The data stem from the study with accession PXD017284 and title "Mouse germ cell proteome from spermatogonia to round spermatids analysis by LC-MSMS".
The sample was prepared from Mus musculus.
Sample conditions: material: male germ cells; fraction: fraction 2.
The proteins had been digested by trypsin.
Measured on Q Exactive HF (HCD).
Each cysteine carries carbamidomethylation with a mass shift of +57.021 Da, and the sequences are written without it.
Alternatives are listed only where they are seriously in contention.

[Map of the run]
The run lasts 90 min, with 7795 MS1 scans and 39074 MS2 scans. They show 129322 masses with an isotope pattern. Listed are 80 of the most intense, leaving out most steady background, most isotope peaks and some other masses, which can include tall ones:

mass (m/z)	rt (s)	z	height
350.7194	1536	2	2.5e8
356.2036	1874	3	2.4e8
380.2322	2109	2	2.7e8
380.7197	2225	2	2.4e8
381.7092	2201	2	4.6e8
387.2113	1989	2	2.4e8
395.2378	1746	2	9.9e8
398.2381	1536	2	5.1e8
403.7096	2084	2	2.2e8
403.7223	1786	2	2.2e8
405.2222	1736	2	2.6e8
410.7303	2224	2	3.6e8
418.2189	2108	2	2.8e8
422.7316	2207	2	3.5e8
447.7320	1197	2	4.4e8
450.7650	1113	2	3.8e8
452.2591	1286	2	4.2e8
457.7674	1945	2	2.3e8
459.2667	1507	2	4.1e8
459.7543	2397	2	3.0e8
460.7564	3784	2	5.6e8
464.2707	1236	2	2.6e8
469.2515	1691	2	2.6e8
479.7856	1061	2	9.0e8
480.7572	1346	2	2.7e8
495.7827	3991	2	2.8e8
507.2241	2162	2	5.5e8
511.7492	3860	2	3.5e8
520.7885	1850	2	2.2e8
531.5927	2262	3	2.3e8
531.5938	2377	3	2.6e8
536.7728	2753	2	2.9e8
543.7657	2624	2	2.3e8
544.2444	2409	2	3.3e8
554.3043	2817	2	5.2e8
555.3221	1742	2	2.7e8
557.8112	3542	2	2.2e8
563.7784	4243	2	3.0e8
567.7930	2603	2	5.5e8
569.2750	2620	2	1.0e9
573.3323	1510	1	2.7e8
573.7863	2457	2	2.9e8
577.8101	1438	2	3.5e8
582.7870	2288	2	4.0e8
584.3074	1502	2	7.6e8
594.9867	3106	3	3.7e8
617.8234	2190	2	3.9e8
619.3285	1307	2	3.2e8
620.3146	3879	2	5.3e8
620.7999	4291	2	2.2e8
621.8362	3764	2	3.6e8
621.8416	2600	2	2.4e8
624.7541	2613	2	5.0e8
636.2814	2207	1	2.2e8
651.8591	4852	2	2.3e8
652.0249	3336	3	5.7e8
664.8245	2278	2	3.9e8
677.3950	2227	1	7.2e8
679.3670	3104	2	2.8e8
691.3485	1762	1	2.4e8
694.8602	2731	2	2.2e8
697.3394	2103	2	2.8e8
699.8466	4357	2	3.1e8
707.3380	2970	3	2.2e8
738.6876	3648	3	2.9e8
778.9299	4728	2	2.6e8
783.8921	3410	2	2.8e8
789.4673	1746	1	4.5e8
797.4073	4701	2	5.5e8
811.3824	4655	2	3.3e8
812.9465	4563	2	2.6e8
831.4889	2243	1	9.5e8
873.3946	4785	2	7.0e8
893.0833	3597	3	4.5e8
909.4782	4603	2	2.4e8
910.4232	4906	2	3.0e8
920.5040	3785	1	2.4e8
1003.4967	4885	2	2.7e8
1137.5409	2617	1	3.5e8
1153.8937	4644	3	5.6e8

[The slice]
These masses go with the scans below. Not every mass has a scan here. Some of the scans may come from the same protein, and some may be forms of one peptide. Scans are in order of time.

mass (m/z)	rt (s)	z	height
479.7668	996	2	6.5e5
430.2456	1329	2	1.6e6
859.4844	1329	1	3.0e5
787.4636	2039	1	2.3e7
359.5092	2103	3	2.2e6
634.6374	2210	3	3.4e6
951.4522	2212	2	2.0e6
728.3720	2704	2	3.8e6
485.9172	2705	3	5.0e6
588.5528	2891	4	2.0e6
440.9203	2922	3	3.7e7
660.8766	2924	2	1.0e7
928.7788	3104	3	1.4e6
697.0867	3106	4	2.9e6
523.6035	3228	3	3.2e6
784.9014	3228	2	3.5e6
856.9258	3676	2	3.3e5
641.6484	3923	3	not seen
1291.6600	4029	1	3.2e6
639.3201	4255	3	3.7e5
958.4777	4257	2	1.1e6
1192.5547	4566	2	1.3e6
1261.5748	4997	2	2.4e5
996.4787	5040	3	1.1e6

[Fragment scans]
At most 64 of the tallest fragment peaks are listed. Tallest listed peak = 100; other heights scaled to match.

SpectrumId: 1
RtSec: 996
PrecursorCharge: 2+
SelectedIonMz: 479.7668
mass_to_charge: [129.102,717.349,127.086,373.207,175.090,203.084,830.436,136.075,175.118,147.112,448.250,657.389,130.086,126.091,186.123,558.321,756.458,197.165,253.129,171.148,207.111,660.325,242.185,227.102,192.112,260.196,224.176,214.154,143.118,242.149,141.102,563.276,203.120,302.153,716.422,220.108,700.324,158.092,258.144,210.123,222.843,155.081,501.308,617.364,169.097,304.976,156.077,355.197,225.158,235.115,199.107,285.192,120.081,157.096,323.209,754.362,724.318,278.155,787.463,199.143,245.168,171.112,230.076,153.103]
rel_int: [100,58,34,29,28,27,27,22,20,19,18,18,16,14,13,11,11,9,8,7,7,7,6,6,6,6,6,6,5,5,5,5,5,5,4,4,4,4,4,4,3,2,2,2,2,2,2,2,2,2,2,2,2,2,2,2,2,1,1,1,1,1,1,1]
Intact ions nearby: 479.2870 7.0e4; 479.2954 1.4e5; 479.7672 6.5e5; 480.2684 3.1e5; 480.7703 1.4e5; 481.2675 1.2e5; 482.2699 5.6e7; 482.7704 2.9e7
First choice: KLGPDSSVR 99%
From: E3 ubiquitin-protein ligase HECTD1 (Hectd1, Q69ZR2)
Fragment ions: 717.349 = y7 | 830.436 = y8 | 175.118 = y1 | 448.250 = y4 | 660.325 = y6 | 242.185 = b2 | 224.176 = b2-H2O | 563.276 = y5 | 700.324 = y7-NH3 | 158.092 = y1-NH3 | 225.158 = b2-NH3

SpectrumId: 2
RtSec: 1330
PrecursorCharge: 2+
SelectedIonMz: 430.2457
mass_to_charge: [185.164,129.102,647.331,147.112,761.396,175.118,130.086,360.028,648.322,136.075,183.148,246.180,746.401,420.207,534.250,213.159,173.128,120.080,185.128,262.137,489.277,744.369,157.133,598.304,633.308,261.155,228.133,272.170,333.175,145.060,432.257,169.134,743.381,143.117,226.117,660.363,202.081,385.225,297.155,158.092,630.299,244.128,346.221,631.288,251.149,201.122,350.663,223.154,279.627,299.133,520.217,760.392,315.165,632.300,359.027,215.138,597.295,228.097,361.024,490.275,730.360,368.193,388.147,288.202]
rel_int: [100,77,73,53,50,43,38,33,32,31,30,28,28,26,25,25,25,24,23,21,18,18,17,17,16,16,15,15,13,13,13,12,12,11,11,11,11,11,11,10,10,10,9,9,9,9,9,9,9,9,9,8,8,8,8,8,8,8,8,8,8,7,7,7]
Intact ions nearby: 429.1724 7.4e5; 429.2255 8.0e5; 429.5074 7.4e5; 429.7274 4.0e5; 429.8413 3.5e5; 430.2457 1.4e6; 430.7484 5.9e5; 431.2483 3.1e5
First choice: IVLNSADK 99%
From: Kinesin-like protein KIF15 (Kif15, Q6P9L6)
Fragment ions: 185.164 = a2 | 129.102 = y1-H2O | 647.331 = y6 | 147.112 = y1 | 130.086 = y1-NH3 | 746.401 = y7 | 420.207 = y4 | 534.250 = y5 | 213.159 = b2 | 262.137 = y2 | 333.175 = y3 | 244.128 = y2-H2O | 315.165 = y3-H2O | 388.147 = NSAD internal

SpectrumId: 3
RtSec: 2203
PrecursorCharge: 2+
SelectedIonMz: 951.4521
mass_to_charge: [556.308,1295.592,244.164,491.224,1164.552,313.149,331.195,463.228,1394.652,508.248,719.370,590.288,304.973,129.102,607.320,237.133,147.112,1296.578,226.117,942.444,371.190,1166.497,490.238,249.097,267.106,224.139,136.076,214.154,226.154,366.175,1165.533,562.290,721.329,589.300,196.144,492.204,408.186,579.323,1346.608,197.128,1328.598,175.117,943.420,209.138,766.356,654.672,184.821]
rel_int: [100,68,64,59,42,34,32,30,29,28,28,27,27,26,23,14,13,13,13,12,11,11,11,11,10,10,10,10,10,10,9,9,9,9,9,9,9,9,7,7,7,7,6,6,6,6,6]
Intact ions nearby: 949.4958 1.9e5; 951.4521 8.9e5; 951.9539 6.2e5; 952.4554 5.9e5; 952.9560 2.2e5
First choice: QLEHVMGSATEYPQSPK 99%
From: Kinesin-like protein KIF15 (Kif15, Q6P9L6)
Fragment ions: 556.308 = y5 | 1295.592 = y12 | 244.164 = y2 | 491.224 = b4-NH3 | 1164.552 = y11 | 313.149 = PQS internal | 331.195 = y3 | 1394.652 = y13 | 508.248 = b4 | 719.370 = y6 | 590.288 = b5-NH3 | 129.102 = y1-H2O | 607.320 = b5 | 237.133 = HV internal | 147.112 = y1 | 226.117 = PQ internal | 942.444 = prec-H2O++ | 371.190 = b3 | 1166.497 = b11-NH3 | 490.238 = b4-H2O | 249.097 = EH-H2O internal | 267.106 = EH internal | 224.139 = b2-H2O | 136.076 = imm(Y) | 214.154 = a2 | 226.154 = y2-H2O | 366.175 = EHV internal | 1165.533 = b11-H2O | 721.329 = b6-NH3 | 589.300 = b5-H2O | 579.323 = a5 | 1346.608 = b12 | 1328.598 = b12-H2O | 209.138 = HV-CO internal | 766.356 = y14++

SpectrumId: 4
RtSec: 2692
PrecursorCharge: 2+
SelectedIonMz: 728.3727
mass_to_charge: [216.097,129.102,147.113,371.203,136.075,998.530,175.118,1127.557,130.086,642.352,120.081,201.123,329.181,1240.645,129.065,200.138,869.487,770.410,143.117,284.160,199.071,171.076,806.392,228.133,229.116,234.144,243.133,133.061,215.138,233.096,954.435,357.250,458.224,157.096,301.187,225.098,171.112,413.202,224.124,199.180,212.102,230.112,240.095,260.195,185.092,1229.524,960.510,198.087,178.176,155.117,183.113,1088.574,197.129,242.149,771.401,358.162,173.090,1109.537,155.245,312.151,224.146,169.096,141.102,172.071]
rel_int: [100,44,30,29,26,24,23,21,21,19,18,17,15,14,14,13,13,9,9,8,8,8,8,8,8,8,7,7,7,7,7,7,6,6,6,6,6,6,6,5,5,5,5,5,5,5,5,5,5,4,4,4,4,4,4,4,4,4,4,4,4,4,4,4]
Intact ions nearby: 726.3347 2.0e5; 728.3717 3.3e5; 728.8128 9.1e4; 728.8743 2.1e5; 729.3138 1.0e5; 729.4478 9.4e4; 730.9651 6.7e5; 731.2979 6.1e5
First choice: TNLEEVQSALHSK 99%
From: Kinesin-like protein KIF15 (Kif15, Q6P9L6)
Fragment ions: 216.097 = b2 | 129.102 = y1-H2O | 147.113 = y1 | 371.203 = y3 | 998.530 = y9 | 1127.557 = y10 | 130.086 = y1-NH3 | 642.352 = y6 | 201.123 = EV-CO internal | 329.181 = b3 | 1240.645 = y11 | 200.138 = NL-CO internal | 869.487 = y8 | 770.410 = y7 | 199.071 = b2-NH3 | 228.133 = NL internal | 229.116 = EV internal | 234.144 = y2 | 243.133 = LE internal | 215.138 = LE-CO internal | 954.435 = b9-H2O | 458.224 = b4 | 301.187 = a3 | 225.098 = HS internal | 198.087 = b2-H2O | 358.162 = EEV internal | 1109.537 = y10-H2O | 312.151 = b3-NH3

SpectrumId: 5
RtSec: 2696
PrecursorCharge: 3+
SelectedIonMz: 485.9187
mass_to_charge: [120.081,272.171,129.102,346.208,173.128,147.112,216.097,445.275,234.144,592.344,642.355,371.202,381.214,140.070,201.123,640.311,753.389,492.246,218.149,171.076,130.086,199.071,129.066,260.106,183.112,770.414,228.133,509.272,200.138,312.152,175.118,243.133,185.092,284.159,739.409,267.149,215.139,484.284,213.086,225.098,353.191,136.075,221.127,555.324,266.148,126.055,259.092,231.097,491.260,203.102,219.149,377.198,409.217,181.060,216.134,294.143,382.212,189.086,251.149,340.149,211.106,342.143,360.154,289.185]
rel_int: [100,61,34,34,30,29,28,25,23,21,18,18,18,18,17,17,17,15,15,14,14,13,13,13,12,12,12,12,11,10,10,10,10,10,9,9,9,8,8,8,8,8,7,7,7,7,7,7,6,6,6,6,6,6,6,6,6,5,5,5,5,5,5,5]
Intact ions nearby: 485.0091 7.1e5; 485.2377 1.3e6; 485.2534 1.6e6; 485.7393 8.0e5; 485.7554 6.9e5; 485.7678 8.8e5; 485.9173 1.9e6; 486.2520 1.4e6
The same neutral mass as scan 4, at another charge and at about the same time. Shared peaks include scan 4's b2, y1, y2, y3, y6 and y7.
First choice: TNLEEVQSALHSK 99%
From: Kinesin-like protein KIF15 (Kif15, Q6P9L6)
Fragment ions: 129.102 = y1-H2O | 147.112 = y1 | 216.097 = b2 | 234.144 = y2 | 642.355 = y6 | 371.202 = y3 | 753.389 = y7-NH3 | 130.086 = y1-NH3 | 199.071 = b2-NH3 | 770.414 = y7 | 312.152 = b3-NH3 | 484.284 = y4 | 353.191 = y3-H2O | 555.324 = y5 | 377.198 = y7-NH3++ | 409.217 = SALH internal | 216.134 = y2-H2O

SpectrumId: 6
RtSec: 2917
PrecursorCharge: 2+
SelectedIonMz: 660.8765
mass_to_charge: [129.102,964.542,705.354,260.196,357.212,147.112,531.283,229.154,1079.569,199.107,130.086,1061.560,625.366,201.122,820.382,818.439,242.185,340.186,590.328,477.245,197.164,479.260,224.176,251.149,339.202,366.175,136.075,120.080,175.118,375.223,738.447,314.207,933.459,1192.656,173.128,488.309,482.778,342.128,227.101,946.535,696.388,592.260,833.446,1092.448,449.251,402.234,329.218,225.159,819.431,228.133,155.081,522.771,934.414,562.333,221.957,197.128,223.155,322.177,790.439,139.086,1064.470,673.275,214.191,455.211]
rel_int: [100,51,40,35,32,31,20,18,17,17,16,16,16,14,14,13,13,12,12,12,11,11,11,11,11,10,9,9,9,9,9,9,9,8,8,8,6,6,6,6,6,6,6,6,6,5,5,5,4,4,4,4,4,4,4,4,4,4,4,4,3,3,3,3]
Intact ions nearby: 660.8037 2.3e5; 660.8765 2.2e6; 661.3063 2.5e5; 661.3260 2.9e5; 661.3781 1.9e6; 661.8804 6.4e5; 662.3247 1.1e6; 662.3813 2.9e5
First choice: KLDPELHLDIK 99%
From: Interleukin enhancer-binding factor 2 (Ilf2, Q9CXY6)
Fragment ions: 129.102 = y1-H2O | 964.542 = y8 | 705.354 = PELHLD internal | 260.196 = y2 | 357.212 = b3 | 147.112 = y1 | 531.283 = b9++ | 1079.569 = y9 | 199.107 = PE-CO internal | 130.086 = y1-NH3 | 1061.560 = b9 | 625.366 = y5 | 242.185 = b2 | 340.186 = b3-NH3 | 590.328 = PELHL internal | 477.245 = PELH internal | 479.260 = LHLD internal | 224.176 = b2-H2O | 251.149 = LH internal | 339.202 = b3-H2O | 366.175 = HLD internal | 375.223 = y3 | 738.447 = y6 | 1192.656 = y10 | 488.309 = y4 | 482.778 = y8++ | 342.128 = DPE internal | 227.101 = PE internal | 946.535 = b8 | 696.388 = b6 | 833.446 = b7 | 329.218 = a3 | 225.159 = b2-NH3 | 522.771 = b9-NH3++ | 223.155 = LH-CO internal | 214.191 = a2 | 455.211 = LDPE internal

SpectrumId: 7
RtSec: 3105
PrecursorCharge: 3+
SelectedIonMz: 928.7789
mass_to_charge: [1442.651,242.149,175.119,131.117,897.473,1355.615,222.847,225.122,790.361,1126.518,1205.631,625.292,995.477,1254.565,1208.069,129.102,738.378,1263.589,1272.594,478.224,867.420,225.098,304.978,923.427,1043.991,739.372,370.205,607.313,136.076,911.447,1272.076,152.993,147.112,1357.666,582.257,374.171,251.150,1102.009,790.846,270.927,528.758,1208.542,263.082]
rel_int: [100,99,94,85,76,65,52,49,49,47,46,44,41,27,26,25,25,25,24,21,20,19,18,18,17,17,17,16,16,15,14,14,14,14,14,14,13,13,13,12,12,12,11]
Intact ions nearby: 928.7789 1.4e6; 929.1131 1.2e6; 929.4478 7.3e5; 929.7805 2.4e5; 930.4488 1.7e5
First choice: LQQNVDKLEHHSTQMQELFSSER 99%
From: Kinesin-like protein KIF15 (Kif15, Q6P9L6)
Fragment ions: 1442.651 = y12 | 242.149 = b2 | 175.119 = y1 | 1355.615 = y11 | 225.122 = b2-NH3 | 790.361 = y13++ | 1126.518 = y9 | 1205.631 = b10 | 625.292 = y5 | 995.477 = y8 | 1254.565 = y10 | 1208.069 = y20++ | 738.378 = y6 | 1263.589 = y21-NH3++ | 478.224 = y4 | 867.420 = y7 | 225.098 = HS internal | 1043.991 = y17++ | 370.205 = b3 | 374.171 = y3-NH3

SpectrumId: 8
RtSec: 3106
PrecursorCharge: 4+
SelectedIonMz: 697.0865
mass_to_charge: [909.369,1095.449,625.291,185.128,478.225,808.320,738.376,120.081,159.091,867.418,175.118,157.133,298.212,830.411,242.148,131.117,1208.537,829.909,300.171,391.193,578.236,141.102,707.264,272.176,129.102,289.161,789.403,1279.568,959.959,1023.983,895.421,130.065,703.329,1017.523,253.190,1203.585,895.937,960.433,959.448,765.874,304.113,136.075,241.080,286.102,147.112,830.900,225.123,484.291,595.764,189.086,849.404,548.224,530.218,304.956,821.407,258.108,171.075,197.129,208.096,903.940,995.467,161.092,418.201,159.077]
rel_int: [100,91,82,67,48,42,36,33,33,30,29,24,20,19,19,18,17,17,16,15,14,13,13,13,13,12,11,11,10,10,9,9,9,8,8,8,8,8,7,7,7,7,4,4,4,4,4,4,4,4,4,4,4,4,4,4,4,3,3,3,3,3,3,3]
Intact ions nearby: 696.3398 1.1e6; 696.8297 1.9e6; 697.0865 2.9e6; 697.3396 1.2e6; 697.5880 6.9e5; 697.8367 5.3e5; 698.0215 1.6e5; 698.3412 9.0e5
First choice: LQQNVDKLEHHSTQMQELFSSER via the M+1 peak 90%
From: Kinesin-like protein KIF15 (Kif15, Q6P9L6)
Fragment ions: 625.291 = y5 | 478.225 = y4 | 738.376 = y6 | 120.081 = imm(F) | 867.418 = y7 | 175.118 = y1 | 830.411 = b14++ 13C | 242.148 = b2 | 829.909 = b14++ | 391.193 = y3 | 1023.983 = b17++ | 895.421 = b15++ | 959.448 = b16++ | 765.874 = b13++ | 304.113 = SSE internal | 286.102 = SSE-H2O internal | 225.123 = b2-NH3 | 849.404 = y7-H2O | 821.407 = b14-NH3++ | 995.467 = y8

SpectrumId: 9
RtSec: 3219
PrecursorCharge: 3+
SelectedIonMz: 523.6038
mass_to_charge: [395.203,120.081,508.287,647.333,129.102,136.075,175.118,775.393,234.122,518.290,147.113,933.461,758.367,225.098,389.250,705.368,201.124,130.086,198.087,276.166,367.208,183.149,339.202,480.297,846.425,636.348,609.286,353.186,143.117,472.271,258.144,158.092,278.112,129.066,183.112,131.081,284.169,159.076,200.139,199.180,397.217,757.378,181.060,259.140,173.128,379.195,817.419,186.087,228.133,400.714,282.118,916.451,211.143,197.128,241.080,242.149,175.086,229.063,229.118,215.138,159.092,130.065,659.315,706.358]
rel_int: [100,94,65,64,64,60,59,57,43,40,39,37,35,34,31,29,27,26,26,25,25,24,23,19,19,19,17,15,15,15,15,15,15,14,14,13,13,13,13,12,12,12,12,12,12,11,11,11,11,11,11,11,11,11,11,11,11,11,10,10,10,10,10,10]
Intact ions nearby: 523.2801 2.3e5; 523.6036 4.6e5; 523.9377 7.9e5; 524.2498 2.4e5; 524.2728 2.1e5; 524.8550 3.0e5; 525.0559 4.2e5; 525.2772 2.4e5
First choice: HSGLLQSAQEELTR 99%
From: Kinesin-like protein KIF15 (Kif15, Q6P9L6)
Fragment ions: 395.203 = b4 | 508.287 = b5 | 647.333 = y5 | 175.118 = y1 | 775.393 = y6 | 518.290 = y4 | 933.461 = y8 | 758.367 = y6-NH3 | 225.098 = b2 | 389.250 = y3 | 705.368 = b7-H2O | 276.166 = y2 | 367.208 = a4 | 846.425 = y7 | 636.348 = b6 | 353.186 = b7-H2O++ | 258.144 = SGL internal | 158.092 = y1-NH3 | 131.081 = SA-CO internal | 159.076 = SA internal | 757.378 = y6-H2O | 259.140 = y2-NH3 | 379.195 = y6-H2O++ | 282.118 = b3 | 197.128 = LT-H2O internal | 242.149 = LQ internal | 215.138 = LT internal | 706.358 = b7-NH3

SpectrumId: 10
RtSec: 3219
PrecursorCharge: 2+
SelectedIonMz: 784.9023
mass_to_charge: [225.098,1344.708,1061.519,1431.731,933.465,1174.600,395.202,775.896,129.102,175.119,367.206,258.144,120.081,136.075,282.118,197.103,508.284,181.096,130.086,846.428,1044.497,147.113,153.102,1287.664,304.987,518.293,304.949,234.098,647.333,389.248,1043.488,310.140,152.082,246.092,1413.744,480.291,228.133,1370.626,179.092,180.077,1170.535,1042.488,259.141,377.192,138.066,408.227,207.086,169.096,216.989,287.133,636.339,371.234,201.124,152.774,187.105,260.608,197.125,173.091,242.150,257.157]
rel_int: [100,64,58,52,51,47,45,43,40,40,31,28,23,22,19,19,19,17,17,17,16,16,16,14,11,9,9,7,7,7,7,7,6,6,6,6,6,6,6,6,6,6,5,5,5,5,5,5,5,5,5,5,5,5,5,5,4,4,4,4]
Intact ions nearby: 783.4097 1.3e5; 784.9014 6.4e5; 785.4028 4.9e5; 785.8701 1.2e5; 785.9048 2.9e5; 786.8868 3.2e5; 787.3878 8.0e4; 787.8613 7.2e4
Same neutral mass as scan 9, in a different charge state and at about the same time. Recurring here: scan 9's b5, b6, y1, y3, y4, y5, y7 and y8.
First choice: HSGLLQSAQEELTR 99%
From: Kinesin-like protein KIF15 (Kif15, Q6P9L6)
Fragment ions: 225.098 = b2 | 1344.708 = y12 | 1061.519 = y9 | 1431.731 = y13 | 933.465 = y8 | 1174.600 = y10 | 395.202 = b4 | 775.896 = prec-H2O++ | 175.119 = y1 | 367.206 = a4 | 258.144 = SGL internal | 282.118 = b3 | 197.103 = a2 | 508.284 = b5 | 846.428 = y7 | 1044.497 = y9-NH3 | 518.293 = y4 | 647.333 = y5 | 389.248 = y3 | 1413.744 = y13-H2O | 480.291 = a5 | 259.141 = y2-NH3 | 377.192 = b4-H2O | 207.086 = b2-H2O | 287.133 = QSA internal | 636.339 = b6 | 371.234 = y3-H2O | 242.150 = LQ internal

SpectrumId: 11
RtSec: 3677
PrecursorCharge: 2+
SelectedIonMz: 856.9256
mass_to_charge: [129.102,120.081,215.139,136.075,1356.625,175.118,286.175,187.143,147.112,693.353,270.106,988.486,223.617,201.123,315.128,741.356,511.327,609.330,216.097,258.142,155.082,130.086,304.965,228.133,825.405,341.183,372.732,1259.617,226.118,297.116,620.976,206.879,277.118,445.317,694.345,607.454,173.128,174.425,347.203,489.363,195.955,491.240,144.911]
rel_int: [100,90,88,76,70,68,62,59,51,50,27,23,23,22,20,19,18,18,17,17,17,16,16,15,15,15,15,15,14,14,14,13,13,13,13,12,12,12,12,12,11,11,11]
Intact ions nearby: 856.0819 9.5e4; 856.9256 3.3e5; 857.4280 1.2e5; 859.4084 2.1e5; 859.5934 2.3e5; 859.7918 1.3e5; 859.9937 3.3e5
First choice: TLAAPGDVYTDYVATR 99%
From: Cyclin-dependent kinase-like 3 (Cdkl3, Q8BLF2)
Fragment ions: 215.139 = b2 | 136.075 = imm(Y) | 1356.625 = y12 | 175.118 = y1 | 286.175 = b3 | 187.143 = a2 | 270.106 = PGD internal | 988.486 = y8 | 741.356 = y14-NH3++ | 609.330 = y5 | 155.082 = PG internal | 825.405 = y7 | 226.118 = APG internal | 347.203 = y3

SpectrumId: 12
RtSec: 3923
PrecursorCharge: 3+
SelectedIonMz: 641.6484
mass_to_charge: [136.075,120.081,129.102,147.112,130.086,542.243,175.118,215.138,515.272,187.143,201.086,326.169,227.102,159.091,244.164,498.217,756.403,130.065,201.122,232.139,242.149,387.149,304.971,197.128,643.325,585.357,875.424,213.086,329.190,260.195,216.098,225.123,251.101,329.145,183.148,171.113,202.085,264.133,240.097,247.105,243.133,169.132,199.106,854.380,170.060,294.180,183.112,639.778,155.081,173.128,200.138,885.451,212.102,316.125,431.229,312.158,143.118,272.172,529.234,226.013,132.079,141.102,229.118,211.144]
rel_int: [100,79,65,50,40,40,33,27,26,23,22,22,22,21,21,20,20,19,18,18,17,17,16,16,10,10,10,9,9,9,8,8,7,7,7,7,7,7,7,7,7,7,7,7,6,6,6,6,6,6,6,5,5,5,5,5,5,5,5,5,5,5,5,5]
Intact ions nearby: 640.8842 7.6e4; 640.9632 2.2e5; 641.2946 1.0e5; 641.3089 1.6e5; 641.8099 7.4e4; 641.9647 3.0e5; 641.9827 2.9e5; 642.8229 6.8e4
First choice: IPHTDPVDYELQWGPR 99%
From: Non-structural maintenance of chromosomes element 3 homolog (Nsmce3, Q9CPR8)
Fragment ions: 136.075 = imm(Y) | 175.118 = y1 | 515.272 = y4 | 159.091 = imm(W) | 756.403 = y6 | 643.325 = y5 | 875.424 = b8 | 329.190 = y3 | 225.123 = b4++ | 183.148 = a2 | 885.451 = y7 | 272.172 = y2 | 211.144 = b2

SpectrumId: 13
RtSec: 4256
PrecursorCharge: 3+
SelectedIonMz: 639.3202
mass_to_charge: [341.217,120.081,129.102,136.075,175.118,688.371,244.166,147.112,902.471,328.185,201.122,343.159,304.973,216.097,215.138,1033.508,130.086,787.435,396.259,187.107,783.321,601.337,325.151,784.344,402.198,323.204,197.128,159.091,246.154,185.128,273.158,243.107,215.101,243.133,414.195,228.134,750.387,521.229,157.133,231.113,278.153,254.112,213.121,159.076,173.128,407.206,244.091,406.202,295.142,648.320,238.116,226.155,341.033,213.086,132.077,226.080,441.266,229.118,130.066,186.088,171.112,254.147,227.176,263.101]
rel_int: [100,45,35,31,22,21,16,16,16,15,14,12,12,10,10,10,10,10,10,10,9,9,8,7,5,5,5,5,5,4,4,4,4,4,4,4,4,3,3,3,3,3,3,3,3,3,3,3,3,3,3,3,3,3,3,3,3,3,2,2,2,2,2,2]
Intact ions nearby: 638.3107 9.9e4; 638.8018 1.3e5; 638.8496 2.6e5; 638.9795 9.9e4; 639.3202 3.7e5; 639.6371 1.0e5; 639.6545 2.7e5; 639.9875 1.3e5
First choice: VDILENQAMDVSNQLAR 99%
From: Glutathione S-transferase Mu 4 (Gstm4, Q8R5I6)
Fragment ions: 175.118 = y1 | 688.371 = y6 | 902.471 = y8 | 328.185 = b3 | 1033.508 = y9 | 787.435 = y7 | 187.107 = a2 | 601.337 = y5 | 246.154 = y2 | 215.101 = b2 | 441.266 = b4

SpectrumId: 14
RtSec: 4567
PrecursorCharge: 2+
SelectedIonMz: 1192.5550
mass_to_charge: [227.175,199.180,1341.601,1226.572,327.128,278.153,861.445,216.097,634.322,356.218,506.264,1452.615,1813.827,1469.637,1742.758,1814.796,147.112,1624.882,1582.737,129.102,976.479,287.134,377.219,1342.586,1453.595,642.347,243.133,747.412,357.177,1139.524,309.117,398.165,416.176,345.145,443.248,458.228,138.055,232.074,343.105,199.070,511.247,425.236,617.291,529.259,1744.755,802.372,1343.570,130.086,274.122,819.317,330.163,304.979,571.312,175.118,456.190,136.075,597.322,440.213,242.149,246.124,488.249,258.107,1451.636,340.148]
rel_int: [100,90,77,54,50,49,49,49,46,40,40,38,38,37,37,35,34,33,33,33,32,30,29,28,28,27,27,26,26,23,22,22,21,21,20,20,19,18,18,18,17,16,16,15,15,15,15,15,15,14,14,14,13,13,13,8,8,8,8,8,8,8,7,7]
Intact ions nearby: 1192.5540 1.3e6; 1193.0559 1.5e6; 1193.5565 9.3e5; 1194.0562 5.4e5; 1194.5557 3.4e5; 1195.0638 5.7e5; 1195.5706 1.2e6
First choice: LLESQACLQDSYDNLQEVMK 99%
From: Kinesin-like protein KIF15 (Kif15, Q6P9L6)
Fragment ions: 227.175 = b2 | 199.180 = a2 | 1341.601 = y11 | 1226.572 = y10 | 278.153 = y2 | 861.445 = y7 | 216.097 = SQ internal | 634.322 = y5 | 356.218 = b3 | 506.264 = y4 | 1452.615 = y12-NH3 | 1813.827 = y15 | 1469.637 = y12 | 1742.758 = y14 | 147.112 = y1 | 1582.737 = y13 | 129.102 = y1-H2O | 976.479 = y8 | 287.134 = SQA internal | 377.219 = y3 | 642.347 = b6 | 243.133 = LE internal | 747.412 = y6 | 357.177 = LQD internal | 1139.524 = y9 | 416.176 = ESQA internal | 443.248 = b4 | 232.074 = AC internal | 425.236 = b4-H2O | 617.291 = y5-NH3 | 802.372 = b7 | 130.086 = y1-NH3 | 274.122 = CL internal | 330.163 = LES internal | 571.312 = b5 | 136.075 = imm(Y) | 242.149 = LQ internal | 246.124 = CL-CO internal | 488.249 = y4-H2O | 258.107 = QE internal | 1451.636 = y12-H2O

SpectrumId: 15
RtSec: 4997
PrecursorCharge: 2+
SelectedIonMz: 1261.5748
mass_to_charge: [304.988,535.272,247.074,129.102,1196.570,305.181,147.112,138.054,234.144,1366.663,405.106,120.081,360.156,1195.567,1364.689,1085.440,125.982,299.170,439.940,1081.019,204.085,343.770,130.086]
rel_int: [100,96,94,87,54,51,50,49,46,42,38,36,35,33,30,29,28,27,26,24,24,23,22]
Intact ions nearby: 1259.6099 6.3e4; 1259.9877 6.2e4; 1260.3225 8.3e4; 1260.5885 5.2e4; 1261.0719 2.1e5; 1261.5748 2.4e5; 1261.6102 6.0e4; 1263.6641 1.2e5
First choice: DMLCEDLAHATEQLNMLTEASK via the M+2 peak 90%
From: Kinesin-like protein KIF15 (Kif15, Q6P9L6)
Fragment ions: 535.272 = y5 | 247.074 = b2 | 129.102 = y1-H2O | 305.181 = y3 | 147.112 = y1 | 234.144 = y2 | 405.106 = CED internal | 360.156 = b3 | 1364.689 = y12 | 1085.440 = b9 | 130.086 = y1-NH3

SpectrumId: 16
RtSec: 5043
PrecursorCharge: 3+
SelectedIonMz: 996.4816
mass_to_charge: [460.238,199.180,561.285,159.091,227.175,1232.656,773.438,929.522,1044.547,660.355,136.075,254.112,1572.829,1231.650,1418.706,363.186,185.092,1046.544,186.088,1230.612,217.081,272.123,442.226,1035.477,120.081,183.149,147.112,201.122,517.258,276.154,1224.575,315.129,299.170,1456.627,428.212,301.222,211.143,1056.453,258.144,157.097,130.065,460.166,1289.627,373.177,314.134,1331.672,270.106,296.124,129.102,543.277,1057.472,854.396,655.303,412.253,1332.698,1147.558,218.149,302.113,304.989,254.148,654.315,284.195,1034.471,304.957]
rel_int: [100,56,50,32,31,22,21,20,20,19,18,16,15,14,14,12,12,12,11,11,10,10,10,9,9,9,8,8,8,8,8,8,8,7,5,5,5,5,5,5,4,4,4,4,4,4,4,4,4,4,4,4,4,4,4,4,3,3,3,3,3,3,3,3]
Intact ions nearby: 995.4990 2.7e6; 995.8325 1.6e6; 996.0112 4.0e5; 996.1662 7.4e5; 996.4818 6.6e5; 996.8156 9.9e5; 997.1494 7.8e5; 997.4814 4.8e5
First choice: ILGQEGDASYLASEISTWDGVIVTPSEK with a sodium ion in place of a proton (+21.982 Da) (unlocalised) 90%
From: Interleukin enhancer-binding factor 2 (Ilf2, Q9CXY6)
Fragment ions: 460.238 = y4 | 199.180 = a2 | 561.285 = y5 | 159.091 = imm(W) | 227.175 = b2 | 773.438 = y7 | 929.522 = y9 | 1044.547 = y10 | 660.355 = y6 | 136.075 = imm(Y) | 1418.706 = y13 | 363.186 = y3 | 185.092 = PS internal | 186.088 = GQ internal | 1230.612 = y11 | 217.081 = SE internal | 272.123 = DGV internal | 442.226 = y4-H2O | 147.112 = y1 | 201.122 = IS internal | 276.154 = y2 | 299.170 = LGQ internal | 1456.627 = b14 | 1056.453 = b10 | 258.144 = y2-H2O | 157.097 = GV internal | 130.065 = y2-NH3++ | 314.134 = PSE internal | 1331.672 = y12 | 296.124 = PSE-H2O internal | 129.102 = y1-H2O | 543.277 = y5-H2O | 412.253 = b4 | 302.113 = WD internal | 284.195 = b3

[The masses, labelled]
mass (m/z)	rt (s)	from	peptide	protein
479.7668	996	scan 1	KLGPDSSVR	Hectd1
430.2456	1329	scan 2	IVLNSADK	Kif15
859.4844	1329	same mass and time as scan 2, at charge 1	IVLNSADK	Kif15
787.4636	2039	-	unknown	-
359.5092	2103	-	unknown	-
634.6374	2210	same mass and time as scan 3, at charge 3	QLEHVMGSATEYPQSPK	Kif15
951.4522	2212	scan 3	QLEHVMGSATEYPQSPK	Kif15
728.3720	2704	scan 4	TNLEEVQSALHSK	Kif15
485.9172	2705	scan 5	TNLEEVQSALHSK	Kif15
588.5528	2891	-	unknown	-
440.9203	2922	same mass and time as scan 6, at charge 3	KLDPELHLDIK	Ilf2
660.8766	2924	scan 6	KLDPELHLDIK	Ilf2
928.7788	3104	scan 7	LQQNVDKLEHHSTQMQELFSSER	Kif15
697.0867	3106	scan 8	LQQNVDKLEHHSTQMQELFSSER via the M+1 peak	Kif15
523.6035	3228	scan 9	HSGLLQSAQEELTR	Kif15
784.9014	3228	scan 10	HSGLLQSAQEELTR	Kif15
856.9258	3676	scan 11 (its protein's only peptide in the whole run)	TLAAPGDVYTDYVATR	Cdkl3 (rests on one peptide)
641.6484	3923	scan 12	IPHTDPVDYELQWGPR	Nsmce3
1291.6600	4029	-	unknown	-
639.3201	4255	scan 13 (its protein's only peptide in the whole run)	VDILENQAMDVSNQLAR	Gstm4 (rests on one peptide)
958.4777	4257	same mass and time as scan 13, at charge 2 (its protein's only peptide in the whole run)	VDILENQAMDVSNQLAR	Gstm4 (rests on one peptide)
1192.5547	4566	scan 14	LLESQACLQDSYDNLQEVMK	Kif15
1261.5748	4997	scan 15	DMLCEDLAHATEQLNMLTEASK via the M+2 peak	Kif15
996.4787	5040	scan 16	ILGQEGDASYLASEISTWDGVIVTPSEK and a sodium ion in place of a proton (+21.982 Da), position not fixed by the fragments	Ilf2

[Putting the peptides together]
- Scans 2, 3, 4, 5, 7, 8, 9, 10, 14 and 15: 7 peptides of Kinesin-like protein KIF15 (Kif15, Q6P9L6). These scans cover residues 743-765, 805-812, 856-875, 1059-1080, 1082-1095, 1127-1143 and 1268-1280 of its 1387 residues.
- Scans 6 and 16: 2 peptides of Interleukin enhancer-binding factor 2 (Ilf2, Q9CXY6). These scans cover residues 186-196 and 329-356 of its 390 residues.